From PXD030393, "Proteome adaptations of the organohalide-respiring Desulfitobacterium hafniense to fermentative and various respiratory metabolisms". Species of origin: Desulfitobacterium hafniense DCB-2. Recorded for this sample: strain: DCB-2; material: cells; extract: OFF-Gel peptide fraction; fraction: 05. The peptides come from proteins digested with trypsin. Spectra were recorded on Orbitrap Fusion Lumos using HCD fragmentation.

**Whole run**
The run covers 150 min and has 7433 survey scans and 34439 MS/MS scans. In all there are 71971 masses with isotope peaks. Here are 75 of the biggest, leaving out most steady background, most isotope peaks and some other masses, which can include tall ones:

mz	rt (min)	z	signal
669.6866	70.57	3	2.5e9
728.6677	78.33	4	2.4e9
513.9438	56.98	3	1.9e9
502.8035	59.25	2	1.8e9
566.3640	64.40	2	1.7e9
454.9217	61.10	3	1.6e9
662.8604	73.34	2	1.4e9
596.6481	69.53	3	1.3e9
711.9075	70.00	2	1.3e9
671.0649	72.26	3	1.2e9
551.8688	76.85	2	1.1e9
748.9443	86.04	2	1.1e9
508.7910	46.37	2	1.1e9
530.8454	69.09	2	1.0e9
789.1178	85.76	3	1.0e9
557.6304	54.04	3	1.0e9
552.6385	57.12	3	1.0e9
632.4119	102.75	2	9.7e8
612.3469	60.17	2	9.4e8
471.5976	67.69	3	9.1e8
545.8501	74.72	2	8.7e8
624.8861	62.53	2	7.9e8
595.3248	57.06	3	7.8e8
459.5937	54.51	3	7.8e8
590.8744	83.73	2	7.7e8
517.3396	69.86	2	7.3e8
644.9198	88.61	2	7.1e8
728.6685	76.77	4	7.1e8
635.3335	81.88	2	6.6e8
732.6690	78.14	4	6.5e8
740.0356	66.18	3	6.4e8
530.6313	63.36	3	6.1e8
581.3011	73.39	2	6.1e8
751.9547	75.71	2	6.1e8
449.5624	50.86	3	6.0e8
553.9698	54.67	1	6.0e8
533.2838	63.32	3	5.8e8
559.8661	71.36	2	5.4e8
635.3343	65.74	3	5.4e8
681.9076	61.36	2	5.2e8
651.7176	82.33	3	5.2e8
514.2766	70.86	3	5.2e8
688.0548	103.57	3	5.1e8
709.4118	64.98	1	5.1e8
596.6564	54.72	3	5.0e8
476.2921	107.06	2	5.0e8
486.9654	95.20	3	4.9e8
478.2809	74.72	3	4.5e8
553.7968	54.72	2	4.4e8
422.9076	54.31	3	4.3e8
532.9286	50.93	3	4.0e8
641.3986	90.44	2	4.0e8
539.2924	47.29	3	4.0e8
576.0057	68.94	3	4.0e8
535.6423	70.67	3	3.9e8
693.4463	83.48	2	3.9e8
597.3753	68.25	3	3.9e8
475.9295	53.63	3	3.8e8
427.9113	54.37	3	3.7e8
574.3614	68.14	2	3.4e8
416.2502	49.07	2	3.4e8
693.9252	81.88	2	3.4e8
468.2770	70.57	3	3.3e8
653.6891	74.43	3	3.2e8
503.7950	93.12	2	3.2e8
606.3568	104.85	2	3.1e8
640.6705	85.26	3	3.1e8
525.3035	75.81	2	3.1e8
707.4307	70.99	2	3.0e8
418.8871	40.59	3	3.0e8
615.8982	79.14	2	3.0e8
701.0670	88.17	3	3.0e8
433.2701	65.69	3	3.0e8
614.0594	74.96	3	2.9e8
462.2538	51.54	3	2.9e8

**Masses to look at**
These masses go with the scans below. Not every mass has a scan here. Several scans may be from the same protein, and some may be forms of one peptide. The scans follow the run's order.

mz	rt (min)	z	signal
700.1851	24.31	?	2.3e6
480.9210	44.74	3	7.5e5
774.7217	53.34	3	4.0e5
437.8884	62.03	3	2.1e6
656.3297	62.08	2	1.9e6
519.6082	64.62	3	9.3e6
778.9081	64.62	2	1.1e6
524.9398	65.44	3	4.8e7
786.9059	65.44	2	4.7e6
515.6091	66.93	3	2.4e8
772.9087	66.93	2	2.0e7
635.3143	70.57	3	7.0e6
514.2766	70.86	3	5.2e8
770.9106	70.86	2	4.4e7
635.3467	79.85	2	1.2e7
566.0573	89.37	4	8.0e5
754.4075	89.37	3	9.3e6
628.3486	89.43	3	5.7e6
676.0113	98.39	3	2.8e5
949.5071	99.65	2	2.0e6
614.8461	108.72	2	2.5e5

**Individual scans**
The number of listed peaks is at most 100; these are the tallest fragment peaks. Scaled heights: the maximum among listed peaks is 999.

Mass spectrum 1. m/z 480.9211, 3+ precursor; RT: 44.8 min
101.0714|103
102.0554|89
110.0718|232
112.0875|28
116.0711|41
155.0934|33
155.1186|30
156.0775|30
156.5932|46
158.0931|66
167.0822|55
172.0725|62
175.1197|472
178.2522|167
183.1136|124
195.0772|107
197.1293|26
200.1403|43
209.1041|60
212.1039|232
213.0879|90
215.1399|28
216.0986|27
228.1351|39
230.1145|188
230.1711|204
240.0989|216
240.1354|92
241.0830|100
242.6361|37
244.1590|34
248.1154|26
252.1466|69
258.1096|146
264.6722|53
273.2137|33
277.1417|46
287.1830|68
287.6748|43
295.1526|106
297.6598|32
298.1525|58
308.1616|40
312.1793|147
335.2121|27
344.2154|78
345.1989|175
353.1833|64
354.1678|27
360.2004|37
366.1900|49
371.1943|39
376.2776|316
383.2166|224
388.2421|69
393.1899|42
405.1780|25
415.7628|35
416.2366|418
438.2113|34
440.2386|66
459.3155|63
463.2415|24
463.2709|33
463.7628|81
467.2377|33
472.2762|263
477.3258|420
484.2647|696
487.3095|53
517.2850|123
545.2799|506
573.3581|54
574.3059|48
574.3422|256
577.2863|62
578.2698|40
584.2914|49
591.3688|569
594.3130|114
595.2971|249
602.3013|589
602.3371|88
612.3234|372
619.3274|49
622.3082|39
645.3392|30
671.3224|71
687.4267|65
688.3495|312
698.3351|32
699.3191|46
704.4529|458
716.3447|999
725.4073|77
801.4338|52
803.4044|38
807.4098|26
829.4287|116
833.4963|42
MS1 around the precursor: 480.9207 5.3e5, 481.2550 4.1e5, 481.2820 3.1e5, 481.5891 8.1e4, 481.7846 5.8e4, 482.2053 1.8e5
What each peak is:
175.12,y1 +R
312.18,y2 +H
156.59,y2(2+)
383.22,y3 +A
484.26,y4 +T
242.64,y4(2+)
612.32,y5 +Q
725.41,y6 +L
345.20,b1 +(tmt)-D
416.24,b2 +A
545.28,b3 +E
602.30,b4 +G
716.34,b5 +N
829.43,b6 +L
158.09,y1-NH3
295.15,y2-NH3
366.19,y3-NH3
467.24,y4-NH3
594.31,y5-H2O
595.30,y5-NH3
297.66,y5-H2O(2+)
298.15,y5-NH3(2+)
584.29,b4-H2O
698.34,b5-H2O
699.32,b5-NH3
388.24,a2
517.29,a3
574.31,a4
688.35,a5
801.43,a6
172.07,internal GN
200.14,internal NL-CO
209.10,internal AH
212.10,internal QT-H2O
228.14,internal NL
230.11,internal QT
240.10,internal AEG-H2O
258.11,internal AEG
438.21,internal QTAH
101.07,immonium Q
102.06,immonium E
110.07,immonium H
112.09,immonium R-NH3
230.17,intact tag
Putative IDs:
* (tmt)-DAEGNLQTAHR (0.99)
Source protein: Uncharacterized protein (Dhaf_0886, B8FX63)

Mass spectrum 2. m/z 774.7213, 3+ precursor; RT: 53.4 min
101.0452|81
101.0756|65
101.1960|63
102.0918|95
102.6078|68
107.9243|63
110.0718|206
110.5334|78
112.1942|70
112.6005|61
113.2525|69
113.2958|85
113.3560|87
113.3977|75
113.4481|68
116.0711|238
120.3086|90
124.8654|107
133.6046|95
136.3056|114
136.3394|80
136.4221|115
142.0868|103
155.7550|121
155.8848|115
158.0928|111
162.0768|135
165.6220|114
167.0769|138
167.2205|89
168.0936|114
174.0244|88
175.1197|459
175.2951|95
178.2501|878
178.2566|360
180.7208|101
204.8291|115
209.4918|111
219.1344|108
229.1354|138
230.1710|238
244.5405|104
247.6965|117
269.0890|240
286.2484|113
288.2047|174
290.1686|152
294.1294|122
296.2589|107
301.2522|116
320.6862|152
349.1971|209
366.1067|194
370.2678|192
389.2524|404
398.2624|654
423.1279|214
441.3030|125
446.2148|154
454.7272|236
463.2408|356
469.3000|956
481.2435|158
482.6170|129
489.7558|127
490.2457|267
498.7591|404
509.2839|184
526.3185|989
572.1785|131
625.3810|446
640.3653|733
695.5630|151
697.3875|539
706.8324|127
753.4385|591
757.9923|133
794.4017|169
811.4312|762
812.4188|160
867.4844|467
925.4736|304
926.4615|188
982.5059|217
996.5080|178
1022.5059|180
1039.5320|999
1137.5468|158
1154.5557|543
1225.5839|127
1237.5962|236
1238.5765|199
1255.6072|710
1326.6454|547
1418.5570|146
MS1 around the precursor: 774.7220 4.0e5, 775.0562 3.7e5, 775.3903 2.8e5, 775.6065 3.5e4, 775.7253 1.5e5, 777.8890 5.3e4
What each peak is: no assignments
Putative IDs: no reliable match

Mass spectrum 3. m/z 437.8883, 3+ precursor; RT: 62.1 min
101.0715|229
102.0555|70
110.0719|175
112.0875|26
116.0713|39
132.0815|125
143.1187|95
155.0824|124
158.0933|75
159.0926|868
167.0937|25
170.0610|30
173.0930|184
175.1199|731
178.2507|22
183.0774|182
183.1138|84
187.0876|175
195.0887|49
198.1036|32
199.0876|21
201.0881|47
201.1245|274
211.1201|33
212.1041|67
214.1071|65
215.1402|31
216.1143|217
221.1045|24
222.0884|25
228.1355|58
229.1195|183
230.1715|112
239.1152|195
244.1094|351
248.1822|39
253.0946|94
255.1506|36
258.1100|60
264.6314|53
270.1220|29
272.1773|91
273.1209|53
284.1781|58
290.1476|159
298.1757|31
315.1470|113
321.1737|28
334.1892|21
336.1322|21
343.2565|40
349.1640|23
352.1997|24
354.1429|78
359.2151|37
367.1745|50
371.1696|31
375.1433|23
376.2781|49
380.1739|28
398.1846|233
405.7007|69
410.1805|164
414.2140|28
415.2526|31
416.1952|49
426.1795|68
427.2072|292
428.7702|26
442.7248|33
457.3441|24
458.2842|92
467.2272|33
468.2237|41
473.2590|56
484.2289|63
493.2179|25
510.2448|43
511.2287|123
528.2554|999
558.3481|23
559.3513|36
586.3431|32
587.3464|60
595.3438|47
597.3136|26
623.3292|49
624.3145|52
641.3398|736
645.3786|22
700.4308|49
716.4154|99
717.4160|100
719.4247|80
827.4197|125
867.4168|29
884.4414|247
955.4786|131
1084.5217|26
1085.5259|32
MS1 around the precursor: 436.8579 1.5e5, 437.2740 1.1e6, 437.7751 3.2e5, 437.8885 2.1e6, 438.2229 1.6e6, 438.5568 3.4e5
What each peak is:
175.12,y1 +R
290.15,y2 +D
427.21,y3 +H
214.11,y3(2+)
528.26,y4 +T
264.63,y4(2+)
641.34,y5 +I
321.17,y5(2+)
827.42,y6 +W
414.21,y6(2+)
884.44,y7 +G
442.72,y7(2+)
955.48,y8 +A
1084.52,y9 +E
228.14,b3 +GAV
158.09,y1-NH3
273.12,y2-NH3
410.18,y3-NH3
510.24,y4-H2O
511.23,y4-NH3
623.33,y5-H2O
624.31,y5-NH3
405.70,y6-NH3(2+)
867.42,y7-NH3
467.23,b6-H2O
101.07,a2
173.09,internal EA-CO
183.08,internal EA-H2O
201.09,internal EA
201.12,internal VE-CO
211.12,internal TH-CO
215.14,internal IT
216.11,internal GW-CO
221.10,internal TH-H2O
229.12,internal VE
239.12,internal TH
244.11,internal GW
253.09,internal HD
258.11,internal EAG
315.15,internal AGW
334.19,internal ITH-H2O
336.13,internal THD-H2O
352.20,internal ITH
354.14,internal THD
102.06,immonium E
110.07,immonium H
112.09,immonium R-NH3
159.09,immonium W
1085.53,y9 M+1
Putative IDs:
* GAVEAGWITHDR (0.99)
Source protein: Electron transfer flavoprotein alpha/beta-subunit (Dhaf_2775, B8FX80)

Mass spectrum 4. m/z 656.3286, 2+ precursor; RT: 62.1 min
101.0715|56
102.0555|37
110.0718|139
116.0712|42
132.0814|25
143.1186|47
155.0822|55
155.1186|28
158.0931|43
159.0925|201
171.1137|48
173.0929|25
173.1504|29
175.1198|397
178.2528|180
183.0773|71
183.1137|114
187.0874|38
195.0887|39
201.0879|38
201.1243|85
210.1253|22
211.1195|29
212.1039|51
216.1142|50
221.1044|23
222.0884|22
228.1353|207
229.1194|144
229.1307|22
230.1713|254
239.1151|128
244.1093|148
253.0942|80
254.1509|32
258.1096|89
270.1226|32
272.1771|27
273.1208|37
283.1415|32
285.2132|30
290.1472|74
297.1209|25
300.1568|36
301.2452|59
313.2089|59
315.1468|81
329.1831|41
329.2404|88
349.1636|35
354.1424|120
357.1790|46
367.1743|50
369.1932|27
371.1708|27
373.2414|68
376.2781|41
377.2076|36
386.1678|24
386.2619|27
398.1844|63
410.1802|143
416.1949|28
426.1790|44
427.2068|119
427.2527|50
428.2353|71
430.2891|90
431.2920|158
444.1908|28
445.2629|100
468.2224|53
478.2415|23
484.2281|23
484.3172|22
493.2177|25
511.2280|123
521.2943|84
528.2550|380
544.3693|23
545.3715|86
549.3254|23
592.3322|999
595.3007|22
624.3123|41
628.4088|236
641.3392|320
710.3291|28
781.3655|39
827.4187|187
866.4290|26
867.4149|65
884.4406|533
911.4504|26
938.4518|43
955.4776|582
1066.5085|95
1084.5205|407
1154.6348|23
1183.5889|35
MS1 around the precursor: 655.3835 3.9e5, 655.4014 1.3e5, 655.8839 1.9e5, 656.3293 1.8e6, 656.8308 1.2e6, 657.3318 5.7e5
Same neutral mass as scan 3, at another charge and at about the same time. Recurring here: that scan's y2, y3, y4, y5, y6, y7, y8 and y9.
What each peak is:
175.12,y1 +R
290.15,y2 +D
427.21,y3 +H
528.26,y4 +T
641.34,y5 +I
827.42,y6 +W
884.44,y7 +G
955.48,y8 +A
478.24,y8(2+)
1084.52,y9 +E
1183.59,y10 +V
228.14,b3 +GAV
357.18,b4 +E
158.09,y1-NH3
273.12,y2-NH3
410.18,y3-NH3
511.23,y4-NH3
624.31,y5-NH3
866.43,y7-H2O
867.41,y7-NH3
938.45,y8-NH3
1066.51,y9-H2O
210.13,b3-H2O
101.07,a2
329.18,a4
143.12,internal AV-CO
171.11,internal AV
173.09,internal EA-CO
183.08,internal EA-H2O
201.09,internal EA
201.12,internal VE-CO
211.12,internal TH-CO
216.11,internal GW-CO
221.10,internal TH-H2O
229.12,internal VE
239.12,internal TH
244.11,internal GW
253.09,internal HD
258.11,internal EAG
300.16,internal AVE
315.15,internal AGW
354.14,internal THD
444.19,internal EAGW
102.06,immonium E
110.07,immonium H
159.09,immonium W
Putative IDs:
* GAVEAGWITHDR (0.99)
Source protein: Electron transfer flavoprotein alpha/beta-subunit (Dhaf_2775, B8FX80)

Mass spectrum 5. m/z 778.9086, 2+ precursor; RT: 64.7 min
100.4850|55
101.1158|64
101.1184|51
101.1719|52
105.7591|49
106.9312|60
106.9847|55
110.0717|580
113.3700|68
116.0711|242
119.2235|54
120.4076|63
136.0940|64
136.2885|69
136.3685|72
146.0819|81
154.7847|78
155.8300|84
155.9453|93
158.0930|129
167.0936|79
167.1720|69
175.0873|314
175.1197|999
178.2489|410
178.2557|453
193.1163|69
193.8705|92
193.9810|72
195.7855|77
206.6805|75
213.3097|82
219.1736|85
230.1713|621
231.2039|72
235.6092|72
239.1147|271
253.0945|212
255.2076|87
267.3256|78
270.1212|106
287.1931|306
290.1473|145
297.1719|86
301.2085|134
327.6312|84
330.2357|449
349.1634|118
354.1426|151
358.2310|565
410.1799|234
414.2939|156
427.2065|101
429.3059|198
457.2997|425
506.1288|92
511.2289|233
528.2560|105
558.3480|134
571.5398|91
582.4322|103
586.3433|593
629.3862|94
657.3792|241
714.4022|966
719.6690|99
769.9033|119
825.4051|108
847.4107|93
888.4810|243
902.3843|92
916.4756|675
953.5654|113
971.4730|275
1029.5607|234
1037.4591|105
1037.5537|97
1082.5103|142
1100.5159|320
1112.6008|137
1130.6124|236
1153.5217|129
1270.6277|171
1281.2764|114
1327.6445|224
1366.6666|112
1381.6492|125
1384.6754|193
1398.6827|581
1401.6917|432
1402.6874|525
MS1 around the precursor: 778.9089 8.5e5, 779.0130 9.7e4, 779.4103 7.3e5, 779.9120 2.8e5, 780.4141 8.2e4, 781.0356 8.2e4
Against scan 3, this peptide measures about 245.16 Da heavier. Recurring here: scan 3's y1, y2, y3 and y4.
What each peak is:
175.12,y1 +R
290.15,y2 +D
427.21,y3 +H
528.26,y4 +T
971.47,y8
1100.52,y9 +E
1270.63,y11 +AV
287.19,b1 +(tmt)-G
358.23,b2 +A
457.30,b3 +V
586.34,b4 +E
657.38,b5 +A
714.40,b6 +G
916.48,b7 +W(ox)
1029.56,b8 +I
1130.61,b9 +T
158.09,y1-NH3
410.18,y3-NH3
511.23,y4-NH3
825.41,y6-H2O
1082.51,y9-H2O
1112.60,b9-H2O
330.24,a2
429.31,a3
558.35,a4
629.39,a5
888.48,a7
769.90,precursor-H2O(2+)
239.11,internal TH
253.09,internal HD
354.14,internal THD
110.07,immonium H
230.17,intact tag
Putative IDs:
* (tmt)-GAVEAGW(ox)ITHDR (0.90)
Source protein: Electron transfer flavoprotein alpha/beta-subunit (Dhaf_2775, B8FX80)

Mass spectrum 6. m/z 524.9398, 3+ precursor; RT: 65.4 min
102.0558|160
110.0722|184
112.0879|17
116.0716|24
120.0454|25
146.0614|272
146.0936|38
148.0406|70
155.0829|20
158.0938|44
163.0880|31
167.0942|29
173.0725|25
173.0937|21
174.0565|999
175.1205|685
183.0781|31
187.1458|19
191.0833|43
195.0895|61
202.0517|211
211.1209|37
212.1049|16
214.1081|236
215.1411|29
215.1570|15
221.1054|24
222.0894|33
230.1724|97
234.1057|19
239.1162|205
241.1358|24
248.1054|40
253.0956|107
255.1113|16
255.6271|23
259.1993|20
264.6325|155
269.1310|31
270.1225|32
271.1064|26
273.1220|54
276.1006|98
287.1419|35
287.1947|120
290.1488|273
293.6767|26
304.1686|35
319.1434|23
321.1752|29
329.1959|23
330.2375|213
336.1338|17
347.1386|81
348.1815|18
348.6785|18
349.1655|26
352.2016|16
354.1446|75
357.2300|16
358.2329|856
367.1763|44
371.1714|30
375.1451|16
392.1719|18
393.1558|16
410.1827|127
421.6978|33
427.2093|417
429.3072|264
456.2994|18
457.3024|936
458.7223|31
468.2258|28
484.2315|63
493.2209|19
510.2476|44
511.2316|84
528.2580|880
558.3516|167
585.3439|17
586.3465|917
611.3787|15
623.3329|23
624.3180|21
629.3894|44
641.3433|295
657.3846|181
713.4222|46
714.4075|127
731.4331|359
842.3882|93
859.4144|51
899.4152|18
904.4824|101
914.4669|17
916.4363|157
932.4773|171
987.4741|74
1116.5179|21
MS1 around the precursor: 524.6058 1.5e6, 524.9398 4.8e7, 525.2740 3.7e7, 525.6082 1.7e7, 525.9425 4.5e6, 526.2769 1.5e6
Relative to scan 3, this peptide measures about 261.15 Da heavier. Recurring here: scan 3's y1, y2, y3, y3(2+), y4, y4(2+), y5 and y5(2+).
What each peak is:
175.12,y1 +R
290.15,y2 +D
427.21,y3 +H
214.11,y3(2+)
528.26,y4 +T
264.63,y4(2+)
641.34,y5 +I
321.18,y5(2+)
859.41,y6 +W(diox)
916.44,y7 +G
458.72,y7(2+)
987.47,y8 +A
1116.52,y9 +E
287.19,b1 +(tmt)-G
358.23,b2 +A
457.30,b3 +V
586.35,b4 +E
657.38,b5 +A
714.41,b6 +G
932.48,b7 +W(diox)
158.09,y1-NH3
273.12,y2-NH3
410.18,y3-NH3
510.25,y4-H2O
511.23,y4-NH3
255.63,y4-H2O(2+)
623.33,y5-H2O
624.32,y5-NH3
842.39,y6-NH3
421.70,y6-NH3(2+)
899.42,y7-NH3
914.47,b7-H2O
259.20,a1
330.24,a2
429.31,a3
558.35,a4
629.39,a5
904.48,a7
187.15,internal IT-CO
211.12,internal TH-CO
215.14,internal IT
221.11,internal TH-H2O
239.12,internal TH
248.11,internal GW(diox)-CO
253.10,internal HD
276.10,internal GW(diox)
336.13,internal THD-H2O
347.14,internal AGW(diox)
352.20,internal ITH
354.14,internal THD
102.06,immonium E
110.07,immonium H
112.09,immonium R-NH3
230.17,intact tag
Putative IDs:
* (tmt)-GAVEAGW(diox)ITHDR (0.90)
Source protein: Electron transfer flavoprotein alpha/beta-subunit (Dhaf_2775, B8FX80)

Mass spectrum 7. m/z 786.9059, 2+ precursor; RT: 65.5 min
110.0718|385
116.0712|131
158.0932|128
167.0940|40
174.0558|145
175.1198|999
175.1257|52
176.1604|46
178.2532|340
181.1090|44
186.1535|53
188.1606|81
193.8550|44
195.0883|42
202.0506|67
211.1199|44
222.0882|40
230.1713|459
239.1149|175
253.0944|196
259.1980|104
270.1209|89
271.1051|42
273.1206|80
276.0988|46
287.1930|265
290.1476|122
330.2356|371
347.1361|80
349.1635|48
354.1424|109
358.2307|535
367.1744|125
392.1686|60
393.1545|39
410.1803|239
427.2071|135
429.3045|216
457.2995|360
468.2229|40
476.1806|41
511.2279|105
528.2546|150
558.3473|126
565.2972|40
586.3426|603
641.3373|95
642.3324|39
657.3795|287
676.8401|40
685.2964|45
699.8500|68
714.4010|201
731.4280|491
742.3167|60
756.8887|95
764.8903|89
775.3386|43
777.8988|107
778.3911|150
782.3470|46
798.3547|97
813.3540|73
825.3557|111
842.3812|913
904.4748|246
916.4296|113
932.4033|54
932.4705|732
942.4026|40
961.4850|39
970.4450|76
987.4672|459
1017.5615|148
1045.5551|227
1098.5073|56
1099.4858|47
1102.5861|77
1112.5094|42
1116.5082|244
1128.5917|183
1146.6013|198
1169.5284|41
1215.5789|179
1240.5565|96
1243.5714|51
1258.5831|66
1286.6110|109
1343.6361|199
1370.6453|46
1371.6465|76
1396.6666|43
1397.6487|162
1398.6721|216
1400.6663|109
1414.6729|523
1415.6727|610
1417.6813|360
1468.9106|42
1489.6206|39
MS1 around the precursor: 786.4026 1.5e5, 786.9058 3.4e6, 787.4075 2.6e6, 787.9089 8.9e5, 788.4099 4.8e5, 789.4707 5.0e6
Same neutral mass as scan 6, in a different charge state and at about the same time. Recurring here: that scan's y1, y2, y3, y4, y5, y7, y8 and y9.
What each peak is:
175.12,y1 +R
290.15,y2 +D
427.21,y3 +H
528.25,y4 +T
641.34,y5 +I
916.43,y7 +GW(diox)
987.47,y8 +A
1116.51,y9 +E
1215.58,y10 +V
1286.61,y11 +A
287.19,b1 +(tmt)-G
358.23,b2 +A
457.30,b3 +V
586.34,b4 +E
657.38,b5 +A
714.40,b6 +G
932.47,b7 +W(diox)
1045.56,b8 +I
1146.60,b9 +T
642.33,b10(2+) +H
699.85,b11(2+) +D
158.09,y1-NH3
273.12,y2-NH3
410.18,y3-NH3
511.23,y4-NH3
842.38,y6-NH3
970.45,y8-NH3
1098.51,y9-H2O
1099.49,y9-NH3
1128.59,b9-H2O
259.20,a1
330.24,a2
429.30,a3
558.35,a4
904.47,a7
1017.56,a8
777.90,precursor-H2O(2+)
778.39,precursor-NH3(2+)
211.12,internal TH-CO
239.11,internal TH
253.09,internal HD
276.10,internal GW(diox)
347.14,internal AGW(diox)
354.14,internal THD
476.18,internal EAGW(diox)
110.07,immonium H
230.17,intact tag
Putative IDs:
* (tmt)-GAVEAGW(diox)ITHDR (0.90)
Source protein: Electron transfer flavoprotein alpha/beta-subunit (Dhaf_2775, B8FX80)

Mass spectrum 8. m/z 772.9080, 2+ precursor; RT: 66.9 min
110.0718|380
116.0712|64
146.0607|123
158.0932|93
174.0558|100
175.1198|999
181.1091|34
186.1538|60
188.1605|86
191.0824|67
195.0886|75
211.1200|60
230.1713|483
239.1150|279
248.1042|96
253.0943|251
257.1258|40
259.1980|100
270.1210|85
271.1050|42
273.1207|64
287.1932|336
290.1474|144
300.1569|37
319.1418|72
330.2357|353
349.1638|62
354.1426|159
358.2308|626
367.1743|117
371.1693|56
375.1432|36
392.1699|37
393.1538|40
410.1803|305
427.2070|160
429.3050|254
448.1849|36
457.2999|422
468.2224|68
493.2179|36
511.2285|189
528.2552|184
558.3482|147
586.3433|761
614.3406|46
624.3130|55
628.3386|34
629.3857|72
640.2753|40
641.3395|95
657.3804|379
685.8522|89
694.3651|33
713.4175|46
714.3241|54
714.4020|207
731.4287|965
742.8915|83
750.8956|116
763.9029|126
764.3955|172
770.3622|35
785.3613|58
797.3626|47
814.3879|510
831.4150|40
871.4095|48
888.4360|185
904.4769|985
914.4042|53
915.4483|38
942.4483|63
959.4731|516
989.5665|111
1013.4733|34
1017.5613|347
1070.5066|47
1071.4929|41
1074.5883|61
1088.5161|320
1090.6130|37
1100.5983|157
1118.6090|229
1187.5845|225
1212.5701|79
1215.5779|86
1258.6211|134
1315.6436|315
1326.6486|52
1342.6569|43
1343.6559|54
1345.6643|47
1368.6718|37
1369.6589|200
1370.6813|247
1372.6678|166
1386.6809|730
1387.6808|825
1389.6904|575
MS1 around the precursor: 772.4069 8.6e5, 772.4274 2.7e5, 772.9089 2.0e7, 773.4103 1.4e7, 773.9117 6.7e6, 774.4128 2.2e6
Compared with scan 3, this peptide measures about 233.16 Da heavier. Shared peaks include that scan's y1, y2, y3, y4 and y5.
What each peak is:
175.12,y1 +R
290.15,y2 +D
427.21,y3 +H
528.26,y4 +T
641.34,y5 +I
831.42,y6 +W(kyn)
888.44,y7 +G
959.47,y8 +A
1088.52,y9 +E
1187.58,y10 +V
1258.62,y11 +A
287.19,b1 +(tmt)-G
358.23,b2 +A
457.30,b3 +V
586.34,b4 +E
657.38,b5 +A
714.40,b6 +G
904.48,b7 +W(kyn)
1017.56,b8 +I
1118.61,b9 +T
628.34,b10(2+) +H
685.85,b11(2+) +D
158.09,y1-NH3
273.12,y2-NH3
410.18,y3-NH3
511.23,y4-NH3
624.31,y5-NH3
814.39,y6-NH3
871.41,y7-NH3
942.45,y8-NH3
1070.51,y9-H2O
1071.49,y9-NH3
1100.60,b9-H2O
259.20,a1
330.24,a2
429.31,a3
558.35,a4
629.39,a5
989.57,a8
1090.61,a9
763.90,precursor-H2O(2+)
764.40,precursor-NH3(2+)
211.12,internal TH-CO
239.12,internal TH
248.10,internal GW(kyn)
253.09,internal HD
300.16,internal AVE
319.14,internal AGW(kyn)
354.14,internal THD
448.18,internal EAGW(kyn)
110.07,immonium H
230.17,intact tag
Putative IDs:
* (tmt)-GAVEAGW(kyn)ITHDR (0.90)
Source protein: Electron transfer flavoprotein alpha/beta-subunit (Dhaf_2775, B8FX80)

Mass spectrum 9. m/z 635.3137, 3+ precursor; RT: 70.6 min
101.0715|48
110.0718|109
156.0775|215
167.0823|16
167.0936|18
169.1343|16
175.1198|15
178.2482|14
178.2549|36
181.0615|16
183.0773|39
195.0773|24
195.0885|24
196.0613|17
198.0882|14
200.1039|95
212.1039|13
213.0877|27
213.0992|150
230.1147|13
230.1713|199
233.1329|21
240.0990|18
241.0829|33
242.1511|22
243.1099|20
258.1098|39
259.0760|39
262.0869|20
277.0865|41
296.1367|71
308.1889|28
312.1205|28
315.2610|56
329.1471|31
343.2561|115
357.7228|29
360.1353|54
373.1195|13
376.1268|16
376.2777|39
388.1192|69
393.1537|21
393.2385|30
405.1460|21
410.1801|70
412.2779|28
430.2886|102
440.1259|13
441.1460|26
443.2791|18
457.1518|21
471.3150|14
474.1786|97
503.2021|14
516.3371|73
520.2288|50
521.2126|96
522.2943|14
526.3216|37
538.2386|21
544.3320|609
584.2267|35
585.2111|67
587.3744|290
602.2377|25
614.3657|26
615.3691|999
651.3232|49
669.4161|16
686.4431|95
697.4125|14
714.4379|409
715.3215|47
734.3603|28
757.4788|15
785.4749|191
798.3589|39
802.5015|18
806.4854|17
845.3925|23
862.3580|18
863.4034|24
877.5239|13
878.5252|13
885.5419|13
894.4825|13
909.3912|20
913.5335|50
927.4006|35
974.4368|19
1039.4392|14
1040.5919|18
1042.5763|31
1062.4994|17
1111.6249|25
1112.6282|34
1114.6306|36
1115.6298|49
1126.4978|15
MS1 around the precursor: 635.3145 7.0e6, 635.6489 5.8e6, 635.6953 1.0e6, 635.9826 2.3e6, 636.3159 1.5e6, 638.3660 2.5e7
What each peak is:
156.08,y1 +H
213.10,y2 +G
360.14,y3 +M(ox)
474.18,y4 +N
602.24,y5 +Q
715.32,y6 +I
862.36,y7 +M(ox)
343.26,b1 +(tmt)-I
430.29,b2 +S
544.33,b3 +N
615.37,b4 +A
714.44,b5 +V
785.47,b6 +A
913.53,b7 +Q
1042.58,b8 +E
195.09,y2-H2O
296.14,y3-CH4SO
410.18,y4-CH4SO
457.15,y4-NH3
538.24,y5-CH4SO
585.21,y5-NH3
651.32,y6-CH4SO
798.36,y7-CH4SO
927.40,y8-CH4SO
1126.50,y10-CH4SO
412.28,b2-H2O
526.32,b3-H2O
697.41,b5-NH3
315.26,a1
516.34,a3
587.37,a4
686.44,a5
757.48,a6
885.54,a7
200.10,internal AQ
230.11,internal QE-CO
240.10,internal QE-H2O
242.15,internal IQ
243.11,internal QN
258.11,internal QE
259.08,internal EM(ox)-H2O
262.09,internal NM(ox)
277.09,internal EM(ox)
329.15,internal AQE
405.15,internal QEM(ox)
101.07,immonium Q
110.07,immonium H
230.17,intact tag
Putative IDs:
* (tmt)-ISNAVAQEM(ox)IQNM(ox)GH (0.99)
Source protein: Twitching motility protein (Dhaf_3527, B8FQ84)

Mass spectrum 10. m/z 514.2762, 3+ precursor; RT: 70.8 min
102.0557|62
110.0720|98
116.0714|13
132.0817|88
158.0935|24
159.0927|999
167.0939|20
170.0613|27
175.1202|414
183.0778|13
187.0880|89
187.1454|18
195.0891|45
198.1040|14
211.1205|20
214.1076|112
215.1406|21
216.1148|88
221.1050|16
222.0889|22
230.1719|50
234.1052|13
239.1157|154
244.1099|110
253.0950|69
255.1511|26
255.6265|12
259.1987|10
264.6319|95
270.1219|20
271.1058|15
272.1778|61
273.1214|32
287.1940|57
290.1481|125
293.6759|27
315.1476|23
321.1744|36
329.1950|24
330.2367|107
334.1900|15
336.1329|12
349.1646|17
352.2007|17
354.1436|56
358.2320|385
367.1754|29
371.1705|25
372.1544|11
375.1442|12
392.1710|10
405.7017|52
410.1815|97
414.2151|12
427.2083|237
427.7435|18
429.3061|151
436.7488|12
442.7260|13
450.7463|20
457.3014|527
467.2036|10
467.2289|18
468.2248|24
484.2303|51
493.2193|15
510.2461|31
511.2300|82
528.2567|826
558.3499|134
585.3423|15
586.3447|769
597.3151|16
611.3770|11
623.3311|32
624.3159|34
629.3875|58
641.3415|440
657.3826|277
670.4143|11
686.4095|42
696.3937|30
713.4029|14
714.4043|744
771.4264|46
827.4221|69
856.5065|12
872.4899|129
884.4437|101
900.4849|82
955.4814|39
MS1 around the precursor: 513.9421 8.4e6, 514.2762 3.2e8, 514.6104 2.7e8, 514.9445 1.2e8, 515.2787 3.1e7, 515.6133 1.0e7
Relative to scan 3, the neutral mass is about 229.16 Da heavier. Recurring here: that scan's y4(2+), y5, y5(2+), y6, y6(2+), y7, y7(2+) and y8. Moved by the same mass: scan 3's b3 to 457.30.
What each peak is:
175.12,y1 +R
290.15,y2 +D
427.21,y3 +H
214.11,y3(2+)
528.26,y4 +T
264.63,y4(2+)
641.34,y5 +I
321.17,y5(2+)
827.42,y6 +W
414.22,y6(2+)
884.44,y7 +G
442.73,y7(2+)
955.48,y8 +A
287.19,b1 +(tmt)-G
358.23,b2 +A
457.30,b3 +V
586.34,b4 +E
657.38,b5 +A
714.40,b6 +G
900.48,b7 +W
158.09,y1-NH3
273.12,y2-NH3
410.18,y3-NH3
510.25,y4-H2O
511.23,y4-NH3
255.63,y4-H2O(2+)
623.33,y5-H2O
624.32,y5-NH3
405.70,y6-NH3(2+)
696.39,b6-H2O
259.20,a1
330.24,a2
429.31,a3
558.35,a4
629.39,a5
686.41,a6
872.49,a7
187.15,internal IT-CO
211.12,internal TH-CO
215.14,internal IT
216.11,internal GW-CO
221.11,internal TH-H2O
239.12,internal TH
244.11,internal GW
253.10,internal HD
315.15,internal AGW
334.19,internal ITH-H2O
336.13,internal THD-H2O
352.20,internal ITH
354.14,internal THD
467.23,internal ITHD
102.06,immonium E
110.07,immonium H
159.09,immonium W
230.17,intact tag
Putative IDs:
* (tmt)-GAVEAGWITHDR (0.99)
Source protein: Electron transfer flavoprotein alpha/beta-subunit (Dhaf_2775, B8FX80)

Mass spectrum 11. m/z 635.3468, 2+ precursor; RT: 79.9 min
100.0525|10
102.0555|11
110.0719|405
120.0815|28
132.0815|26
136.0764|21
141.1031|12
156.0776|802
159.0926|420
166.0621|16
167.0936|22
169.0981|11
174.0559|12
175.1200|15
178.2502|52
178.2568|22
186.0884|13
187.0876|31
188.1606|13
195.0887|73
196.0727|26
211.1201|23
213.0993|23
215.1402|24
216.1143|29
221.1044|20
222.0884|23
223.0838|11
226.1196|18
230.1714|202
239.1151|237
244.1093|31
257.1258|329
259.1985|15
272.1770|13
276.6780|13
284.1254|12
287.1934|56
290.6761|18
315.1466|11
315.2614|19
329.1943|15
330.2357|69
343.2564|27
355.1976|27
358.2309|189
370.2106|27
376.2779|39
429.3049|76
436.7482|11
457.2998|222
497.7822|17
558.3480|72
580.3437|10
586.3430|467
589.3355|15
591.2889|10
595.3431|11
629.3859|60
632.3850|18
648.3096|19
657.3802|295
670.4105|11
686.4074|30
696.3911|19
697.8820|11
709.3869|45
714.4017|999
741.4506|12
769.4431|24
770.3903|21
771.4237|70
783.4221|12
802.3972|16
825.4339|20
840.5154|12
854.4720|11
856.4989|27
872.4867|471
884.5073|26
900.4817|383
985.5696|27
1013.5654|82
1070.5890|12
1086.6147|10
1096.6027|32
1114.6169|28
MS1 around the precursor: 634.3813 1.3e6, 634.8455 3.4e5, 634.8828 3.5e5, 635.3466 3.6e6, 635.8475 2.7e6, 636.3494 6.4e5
Relative to scan 10, the neutral mass is about 271.13 Da lighter. Shared peaks include that scan's b1, b2, b3, b4, b5, b6 and b7. Moved by the same mass: that scan's y3 to 156.08 (y1 here), y4 to 257.13 (y2 here), y5 to 370.21 (y3 here).
What each peak is:
156.08,y1 +H
257.13,y2 +T
370.21,y3 +I
287.19,b1 +(tmt)-G
358.23,b2 +A
457.30,b3 +V
586.34,b4 +E
657.38,b5 +A
714.40,b6 +G
900.48,b7 +W
1013.57,b8 +I
1114.62,b9 +T
239.12,y2-H2O
696.39,b6-H2O
1096.60,b9-H2O
259.20,a1
330.24,a2
429.30,a3
558.35,a4
629.39,a5
686.41,a6
872.49,a7
985.57,a8
1086.61,a9
215.14,internal IT
216.11,internal GW-CO
244.11,internal GW
315.15,internal AGW
102.06,immonium E
110.07,immonium H
159.09,immonium W
230.17,intact tag
Putative IDs:
* (tmt)-GAVEAGWITH (0.99)
Source protein: Electron transfer flavoprotein alpha/beta-subunit (Dhaf_2775, B8FX80)

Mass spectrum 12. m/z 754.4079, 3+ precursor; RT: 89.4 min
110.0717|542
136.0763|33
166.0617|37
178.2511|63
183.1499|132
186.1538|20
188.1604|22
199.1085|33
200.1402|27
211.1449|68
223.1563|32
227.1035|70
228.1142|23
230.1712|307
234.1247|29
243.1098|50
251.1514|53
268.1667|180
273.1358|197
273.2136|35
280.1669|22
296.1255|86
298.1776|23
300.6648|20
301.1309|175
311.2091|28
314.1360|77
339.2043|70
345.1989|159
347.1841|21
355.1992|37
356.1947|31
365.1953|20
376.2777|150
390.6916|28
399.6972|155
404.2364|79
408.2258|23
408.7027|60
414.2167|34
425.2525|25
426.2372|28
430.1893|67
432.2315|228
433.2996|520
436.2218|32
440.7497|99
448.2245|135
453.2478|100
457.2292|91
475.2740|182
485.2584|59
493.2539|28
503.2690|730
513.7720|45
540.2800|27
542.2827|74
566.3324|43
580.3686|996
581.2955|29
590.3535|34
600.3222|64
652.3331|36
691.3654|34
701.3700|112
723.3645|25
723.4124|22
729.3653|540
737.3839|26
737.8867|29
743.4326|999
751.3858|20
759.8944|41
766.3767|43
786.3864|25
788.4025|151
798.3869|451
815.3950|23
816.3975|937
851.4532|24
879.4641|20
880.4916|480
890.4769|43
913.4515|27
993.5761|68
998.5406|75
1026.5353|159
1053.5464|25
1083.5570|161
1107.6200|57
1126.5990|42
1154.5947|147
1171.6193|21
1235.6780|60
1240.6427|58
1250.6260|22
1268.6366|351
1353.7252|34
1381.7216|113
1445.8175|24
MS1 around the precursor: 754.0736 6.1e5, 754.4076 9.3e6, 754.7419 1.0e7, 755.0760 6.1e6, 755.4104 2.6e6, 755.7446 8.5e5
What each peak is:
376.28,y1 +K(tmt)
433.30,y2 +G
580.37,y3 +F
743.43,y4 +Y
880.49,y5 +H
440.75,y5(2+)
993.58,y6 +I
1107.62,y7 +N
1235.68,y9 +GA
1445.82,y11 +PL
723.41,y11(2+)
345.20,b1 +(tmt)-D
432.23,b2 +S
503.27,b3 +A
600.32,b4 +P
729.37,b5 +E
816.40,b6 +S
913.45,b7 +P
1026.54,b8 +L
1083.56,b9 +G
1154.59,b10 +A
1268.64,b11 +N
1381.72,b12 +I
759.89,b13(2+) +H
414.22,b2-H2O
485.26,b3-H2O
798.39,b6-H2O
1250.63,b11-H2O
751.39,b13-NH3(2+)
404.24,a2
475.27,a3
701.37,a5
788.40,a6
998.54,a8
1126.60,a10
1240.64,a11
1353.73,a12
183.15,internal PL-CO
199.11,internal PE-CO
211.14,internal PL
223.16,internal IH-CO
227.10,internal PE
243.11,internal GAN
251.15,internal IH
268.17,internal PLG
273.14,internal HY-CO
280.17,internal SPL-H2O
296.13,internal PES-H2O
298.18,internal SPL
301.13,internal HY
314.14,internal PES
339.20,internal PLGA
355.20,internal SPLG
356.19,internal LGAN
365.20,internal NIH
453.25,internal PLGAN
566.33,internal PLGANI
581.30,internal PESPLG
110.07,immonium H
136.08,immonium Y
230.17,intact tag
Putative IDs:
* (tmt)-DSAPESPLGANIHYFGK(tmt) (0.99)
Source protein: Stage 0 sporulation protein A homolog (Dhaf_0410, B8G1V4)

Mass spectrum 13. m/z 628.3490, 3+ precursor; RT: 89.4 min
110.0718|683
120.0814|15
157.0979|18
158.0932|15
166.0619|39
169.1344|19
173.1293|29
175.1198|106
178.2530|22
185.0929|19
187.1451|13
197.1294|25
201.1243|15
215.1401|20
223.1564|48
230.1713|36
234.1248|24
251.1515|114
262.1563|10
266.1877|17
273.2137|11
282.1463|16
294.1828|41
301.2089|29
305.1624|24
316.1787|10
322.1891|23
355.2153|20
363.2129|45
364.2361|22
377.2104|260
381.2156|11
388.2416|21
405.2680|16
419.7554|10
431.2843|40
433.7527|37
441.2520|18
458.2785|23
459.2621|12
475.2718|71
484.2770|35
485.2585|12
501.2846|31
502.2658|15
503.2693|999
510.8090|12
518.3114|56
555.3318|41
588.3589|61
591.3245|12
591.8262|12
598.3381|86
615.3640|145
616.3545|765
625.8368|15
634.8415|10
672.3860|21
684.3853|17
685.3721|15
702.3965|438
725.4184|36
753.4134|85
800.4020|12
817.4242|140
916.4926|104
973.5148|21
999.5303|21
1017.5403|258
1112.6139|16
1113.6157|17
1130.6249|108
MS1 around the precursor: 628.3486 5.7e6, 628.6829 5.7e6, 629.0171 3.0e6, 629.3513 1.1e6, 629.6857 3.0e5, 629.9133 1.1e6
What each peak is:
175.12,y1 +R
322.19,y2 +F
518.31,y4 +PV
615.36,y5 +P
702.40,y6 +S
817.42,y7 +D
916.49,y8 +V
1017.54,y9 +T
1130.62,y10 +L
301.21,b1 +(tmt)-A
388.24,b2 +S
503.27,b3 +D
616.35,b4 +I
753.41,b5 +H
377.21,b5(2+)
433.75,b6(2+) +L
484.28,b7(2+) +T
591.32,b9(2+) +VD
634.84,b10(2+) +S
158.09,y1-NH3
305.16,y2-NH3
501.28,y4-NH3
684.39,y6-H2O
685.37,y6-NH3
800.40,y7-NH3
999.53,y9-H2O
1112.61,y10-H2O
485.26,b3-H2O
598.34,b4-H2O
625.84,b10-H2O(2+)
273.21,a1
475.27,a3
588.36,a4
725.42,a5
157.10,internal SP-CO
169.13,internal PV-CO
173.13,internal TV-CO
185.09,internal SP
187.15,internal LT-CO
197.13,internal PV
201.12,internal TV
215.14,internal LT
223.16,internal IH-CO
251.15,internal IH
282.15,internal SPP
294.18,internal PPV
364.24,internal IHL
381.22,internal SPPV
441.25,internal PPVF
110.07,immonium H
120.08,immonium F
230.17,intact tag
591.83,b9(2+) M+1
1113.62,y10-H2O M+1
Putative IDs:
* (tmt)-ASDIHLTVDSPPVFR (0.99)
Source protein: Twitching motility protein (Dhaf_3527, B8FQ84)

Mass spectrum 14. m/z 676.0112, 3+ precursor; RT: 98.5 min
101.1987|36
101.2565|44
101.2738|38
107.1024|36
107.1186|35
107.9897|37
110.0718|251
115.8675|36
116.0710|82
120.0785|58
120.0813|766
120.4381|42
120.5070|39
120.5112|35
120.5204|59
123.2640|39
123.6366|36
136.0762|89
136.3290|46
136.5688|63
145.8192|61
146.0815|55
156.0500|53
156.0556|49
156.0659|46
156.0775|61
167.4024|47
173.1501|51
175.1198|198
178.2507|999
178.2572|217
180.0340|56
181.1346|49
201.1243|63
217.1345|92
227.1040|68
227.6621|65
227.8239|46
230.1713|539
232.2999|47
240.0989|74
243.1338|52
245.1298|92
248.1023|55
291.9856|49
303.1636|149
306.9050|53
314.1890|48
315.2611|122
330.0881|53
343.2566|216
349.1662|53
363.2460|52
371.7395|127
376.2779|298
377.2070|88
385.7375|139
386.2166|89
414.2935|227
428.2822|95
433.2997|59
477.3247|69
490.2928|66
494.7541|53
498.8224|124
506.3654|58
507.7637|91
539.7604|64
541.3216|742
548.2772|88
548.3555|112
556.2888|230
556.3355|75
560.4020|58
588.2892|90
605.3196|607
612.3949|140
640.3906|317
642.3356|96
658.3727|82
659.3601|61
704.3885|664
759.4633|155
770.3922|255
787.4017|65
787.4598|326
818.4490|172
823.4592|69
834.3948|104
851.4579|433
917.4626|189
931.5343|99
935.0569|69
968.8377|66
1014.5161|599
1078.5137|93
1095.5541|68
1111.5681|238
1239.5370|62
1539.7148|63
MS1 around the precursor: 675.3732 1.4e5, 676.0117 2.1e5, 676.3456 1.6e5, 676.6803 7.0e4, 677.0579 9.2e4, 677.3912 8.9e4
What each peak is:
175.12,y1 +R
834.39,y6
1078.51,y8 +PF
539.76,y8(2+)
588.29,y9(2+) +P
377.21,b1 +(tmt)-M(ox)
490.29,b2 +I
605.32,b3 +D
704.39,b4 +V
851.46,b5 +F
386.22,y3-CH4SO
642.34,y5-CH4SO
770.39,y6-CH4SO
917.46,y7-CH4SO
1014.52,y8-CH4SO
507.76,y8-CH4SO(2+)
1111.57,y9-CH4SO
556.29,y9-CH4SO(2+)
541.32,b3-CH4SO
640.39,b4-CH4SO
787.46,b5-CH4SO
823.46,a5
120.08,immonium F
230.17,intact tag
Putative IDs:
* (tmt)-M(ox)IDVFPPFQQQQM(ox)R (0.99)
Source protein: Twitching motility protein (Dhaf_3527, B8FQ84)

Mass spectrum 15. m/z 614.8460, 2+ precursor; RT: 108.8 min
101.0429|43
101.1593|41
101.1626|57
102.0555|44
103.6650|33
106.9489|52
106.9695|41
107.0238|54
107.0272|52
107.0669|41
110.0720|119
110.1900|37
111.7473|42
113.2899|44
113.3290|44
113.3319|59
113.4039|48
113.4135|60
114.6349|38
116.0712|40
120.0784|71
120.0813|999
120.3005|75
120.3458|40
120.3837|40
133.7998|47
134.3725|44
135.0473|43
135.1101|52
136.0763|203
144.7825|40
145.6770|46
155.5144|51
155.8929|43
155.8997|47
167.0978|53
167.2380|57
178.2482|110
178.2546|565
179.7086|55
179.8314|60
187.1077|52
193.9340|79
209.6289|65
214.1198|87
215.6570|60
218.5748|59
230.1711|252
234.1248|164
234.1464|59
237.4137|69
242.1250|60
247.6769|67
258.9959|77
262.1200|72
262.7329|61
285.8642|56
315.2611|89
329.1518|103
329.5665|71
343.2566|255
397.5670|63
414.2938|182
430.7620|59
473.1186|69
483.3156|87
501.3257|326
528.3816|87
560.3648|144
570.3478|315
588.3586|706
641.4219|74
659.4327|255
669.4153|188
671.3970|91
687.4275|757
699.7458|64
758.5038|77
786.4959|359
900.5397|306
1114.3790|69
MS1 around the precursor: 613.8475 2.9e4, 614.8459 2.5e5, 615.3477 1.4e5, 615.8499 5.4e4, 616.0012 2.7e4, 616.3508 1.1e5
What each peak is:
329.15,y2 +FY
343.26,b1 +(tmt)-L
414.29,b2 +A
501.33,b3 +S
588.36,b4 +S
687.43,b5 +V
786.50,b6 +V
900.54,b7 +N
483.32,b3-H2O
570.35,b4-H2O
669.42,b5-H2O
315.26,a1
560.36,a4
659.43,a5
758.50,a6
187.11,internal SV
214.12,internal VN
234.12,internal NF-CO
262.12,internal NF
120.08,immonium F
136.08,immonium Y
230.17,intact tag
Putative IDs:
* (tmt)-LASSVVNFY (0.99)
Source protein: Stage 0 sporulation protein A homolog (Dhaf_0410, B8G1V4)

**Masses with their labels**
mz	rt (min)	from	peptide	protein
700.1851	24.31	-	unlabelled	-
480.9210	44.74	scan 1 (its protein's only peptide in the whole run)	(tmt)-DAEGNLQTAHR	Uncharacterized protein (B8FX63) (rests on one peptide)
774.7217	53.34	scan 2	unlabelled	-
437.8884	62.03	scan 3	GAVEAGWITHDR	Electron transfer flavoprotein alpha/beta-subunit (B8FX80)
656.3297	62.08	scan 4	GAVEAGWITHDR	Electron transfer flavoprotein alpha/beta-subunit (B8FX80)
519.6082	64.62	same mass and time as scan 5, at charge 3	(tmt)-GAVEAGW(ox)ITHDR	Electron transfer flavoprotein alpha/beta-subunit (B8FX80)
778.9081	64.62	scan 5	(tmt)-GAVEAGW(ox)ITHDR	Electron transfer flavoprotein alpha/beta-subunit (B8FX80)
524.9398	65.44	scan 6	(tmt)-GAVEAGW(diox)ITHDR	Electron transfer flavoprotein alpha/beta-subunit (B8FX80)
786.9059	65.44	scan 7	(tmt)-GAVEAGW(diox)ITHDR	Electron transfer flavoprotein alpha/beta-subunit (B8FX80)
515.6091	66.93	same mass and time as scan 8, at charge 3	(tmt)-GAVEAGW(kyn)ITHDR	Electron transfer flavoprotein alpha/beta-subunit (B8FX80)
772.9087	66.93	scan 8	(tmt)-GAVEAGW(kyn)ITHDR	Electron transfer flavoprotein alpha/beta-subunit (B8FX80)
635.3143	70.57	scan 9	(tmt)-ISNAVAQEM(ox)IQNM(ox)GH	Twitching motility protein (B8FQ84)
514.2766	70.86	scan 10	(tmt)-GAVEAGWITHDR	Electron transfer flavoprotein alpha/beta-subunit (B8FX80)
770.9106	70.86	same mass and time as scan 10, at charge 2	(tmt)-GAVEAGWITHDR	Electron transfer flavoprotein alpha/beta-subunit (B8FX80)
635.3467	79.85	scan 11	(tmt)-GAVEAGWITH	Electron transfer flavoprotein alpha/beta-subunit (B8FX80)
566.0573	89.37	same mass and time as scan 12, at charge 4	(tmt)-DSAPESPLGANIHYFGK(tmt)	Stage 0 sporulation protein A homolog (B8G1V4)
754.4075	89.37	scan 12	(tmt)-DSAPESPLGANIHYFGK(tmt)	Stage 0 sporulation protein A homolog (B8G1V4)
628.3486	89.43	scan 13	(tmt)-ASDIHLTVDSPPVFR	Twitching motility protein (B8FQ84)
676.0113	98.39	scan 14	(tmt)-M(ox)IDVFPPFQQQQM(ox)R	Twitching motility protein (B8FQ84)
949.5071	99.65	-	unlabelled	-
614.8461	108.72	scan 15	(tmt)-LASSVVNFY	Stage 0 sporulation protein A homolog (B8G1V4)

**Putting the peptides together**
- Scans 3, 4, 5, 6, 7, 8, 10 and 11: 2 peptides of Electron transfer flavoprotein alpha/beta-subunit (Dhaf_2775, B8FX80). These scans cover residues 338-349 of its 428 residues.
- Scans 9, 13 and 14: 3 peptides of Twitching motility protein (Dhaf_3527, B8FQ84). These scans cover residues 15-29, 240-253 and 330-344 of its 344 residues.
- Scans 12 and 15: 2 peptides of Stage 0 sporulation protein A homolog (Dhaf_0410, B8G1V4). These scans cover residues 125-141 and 290-298 of its 376 residues.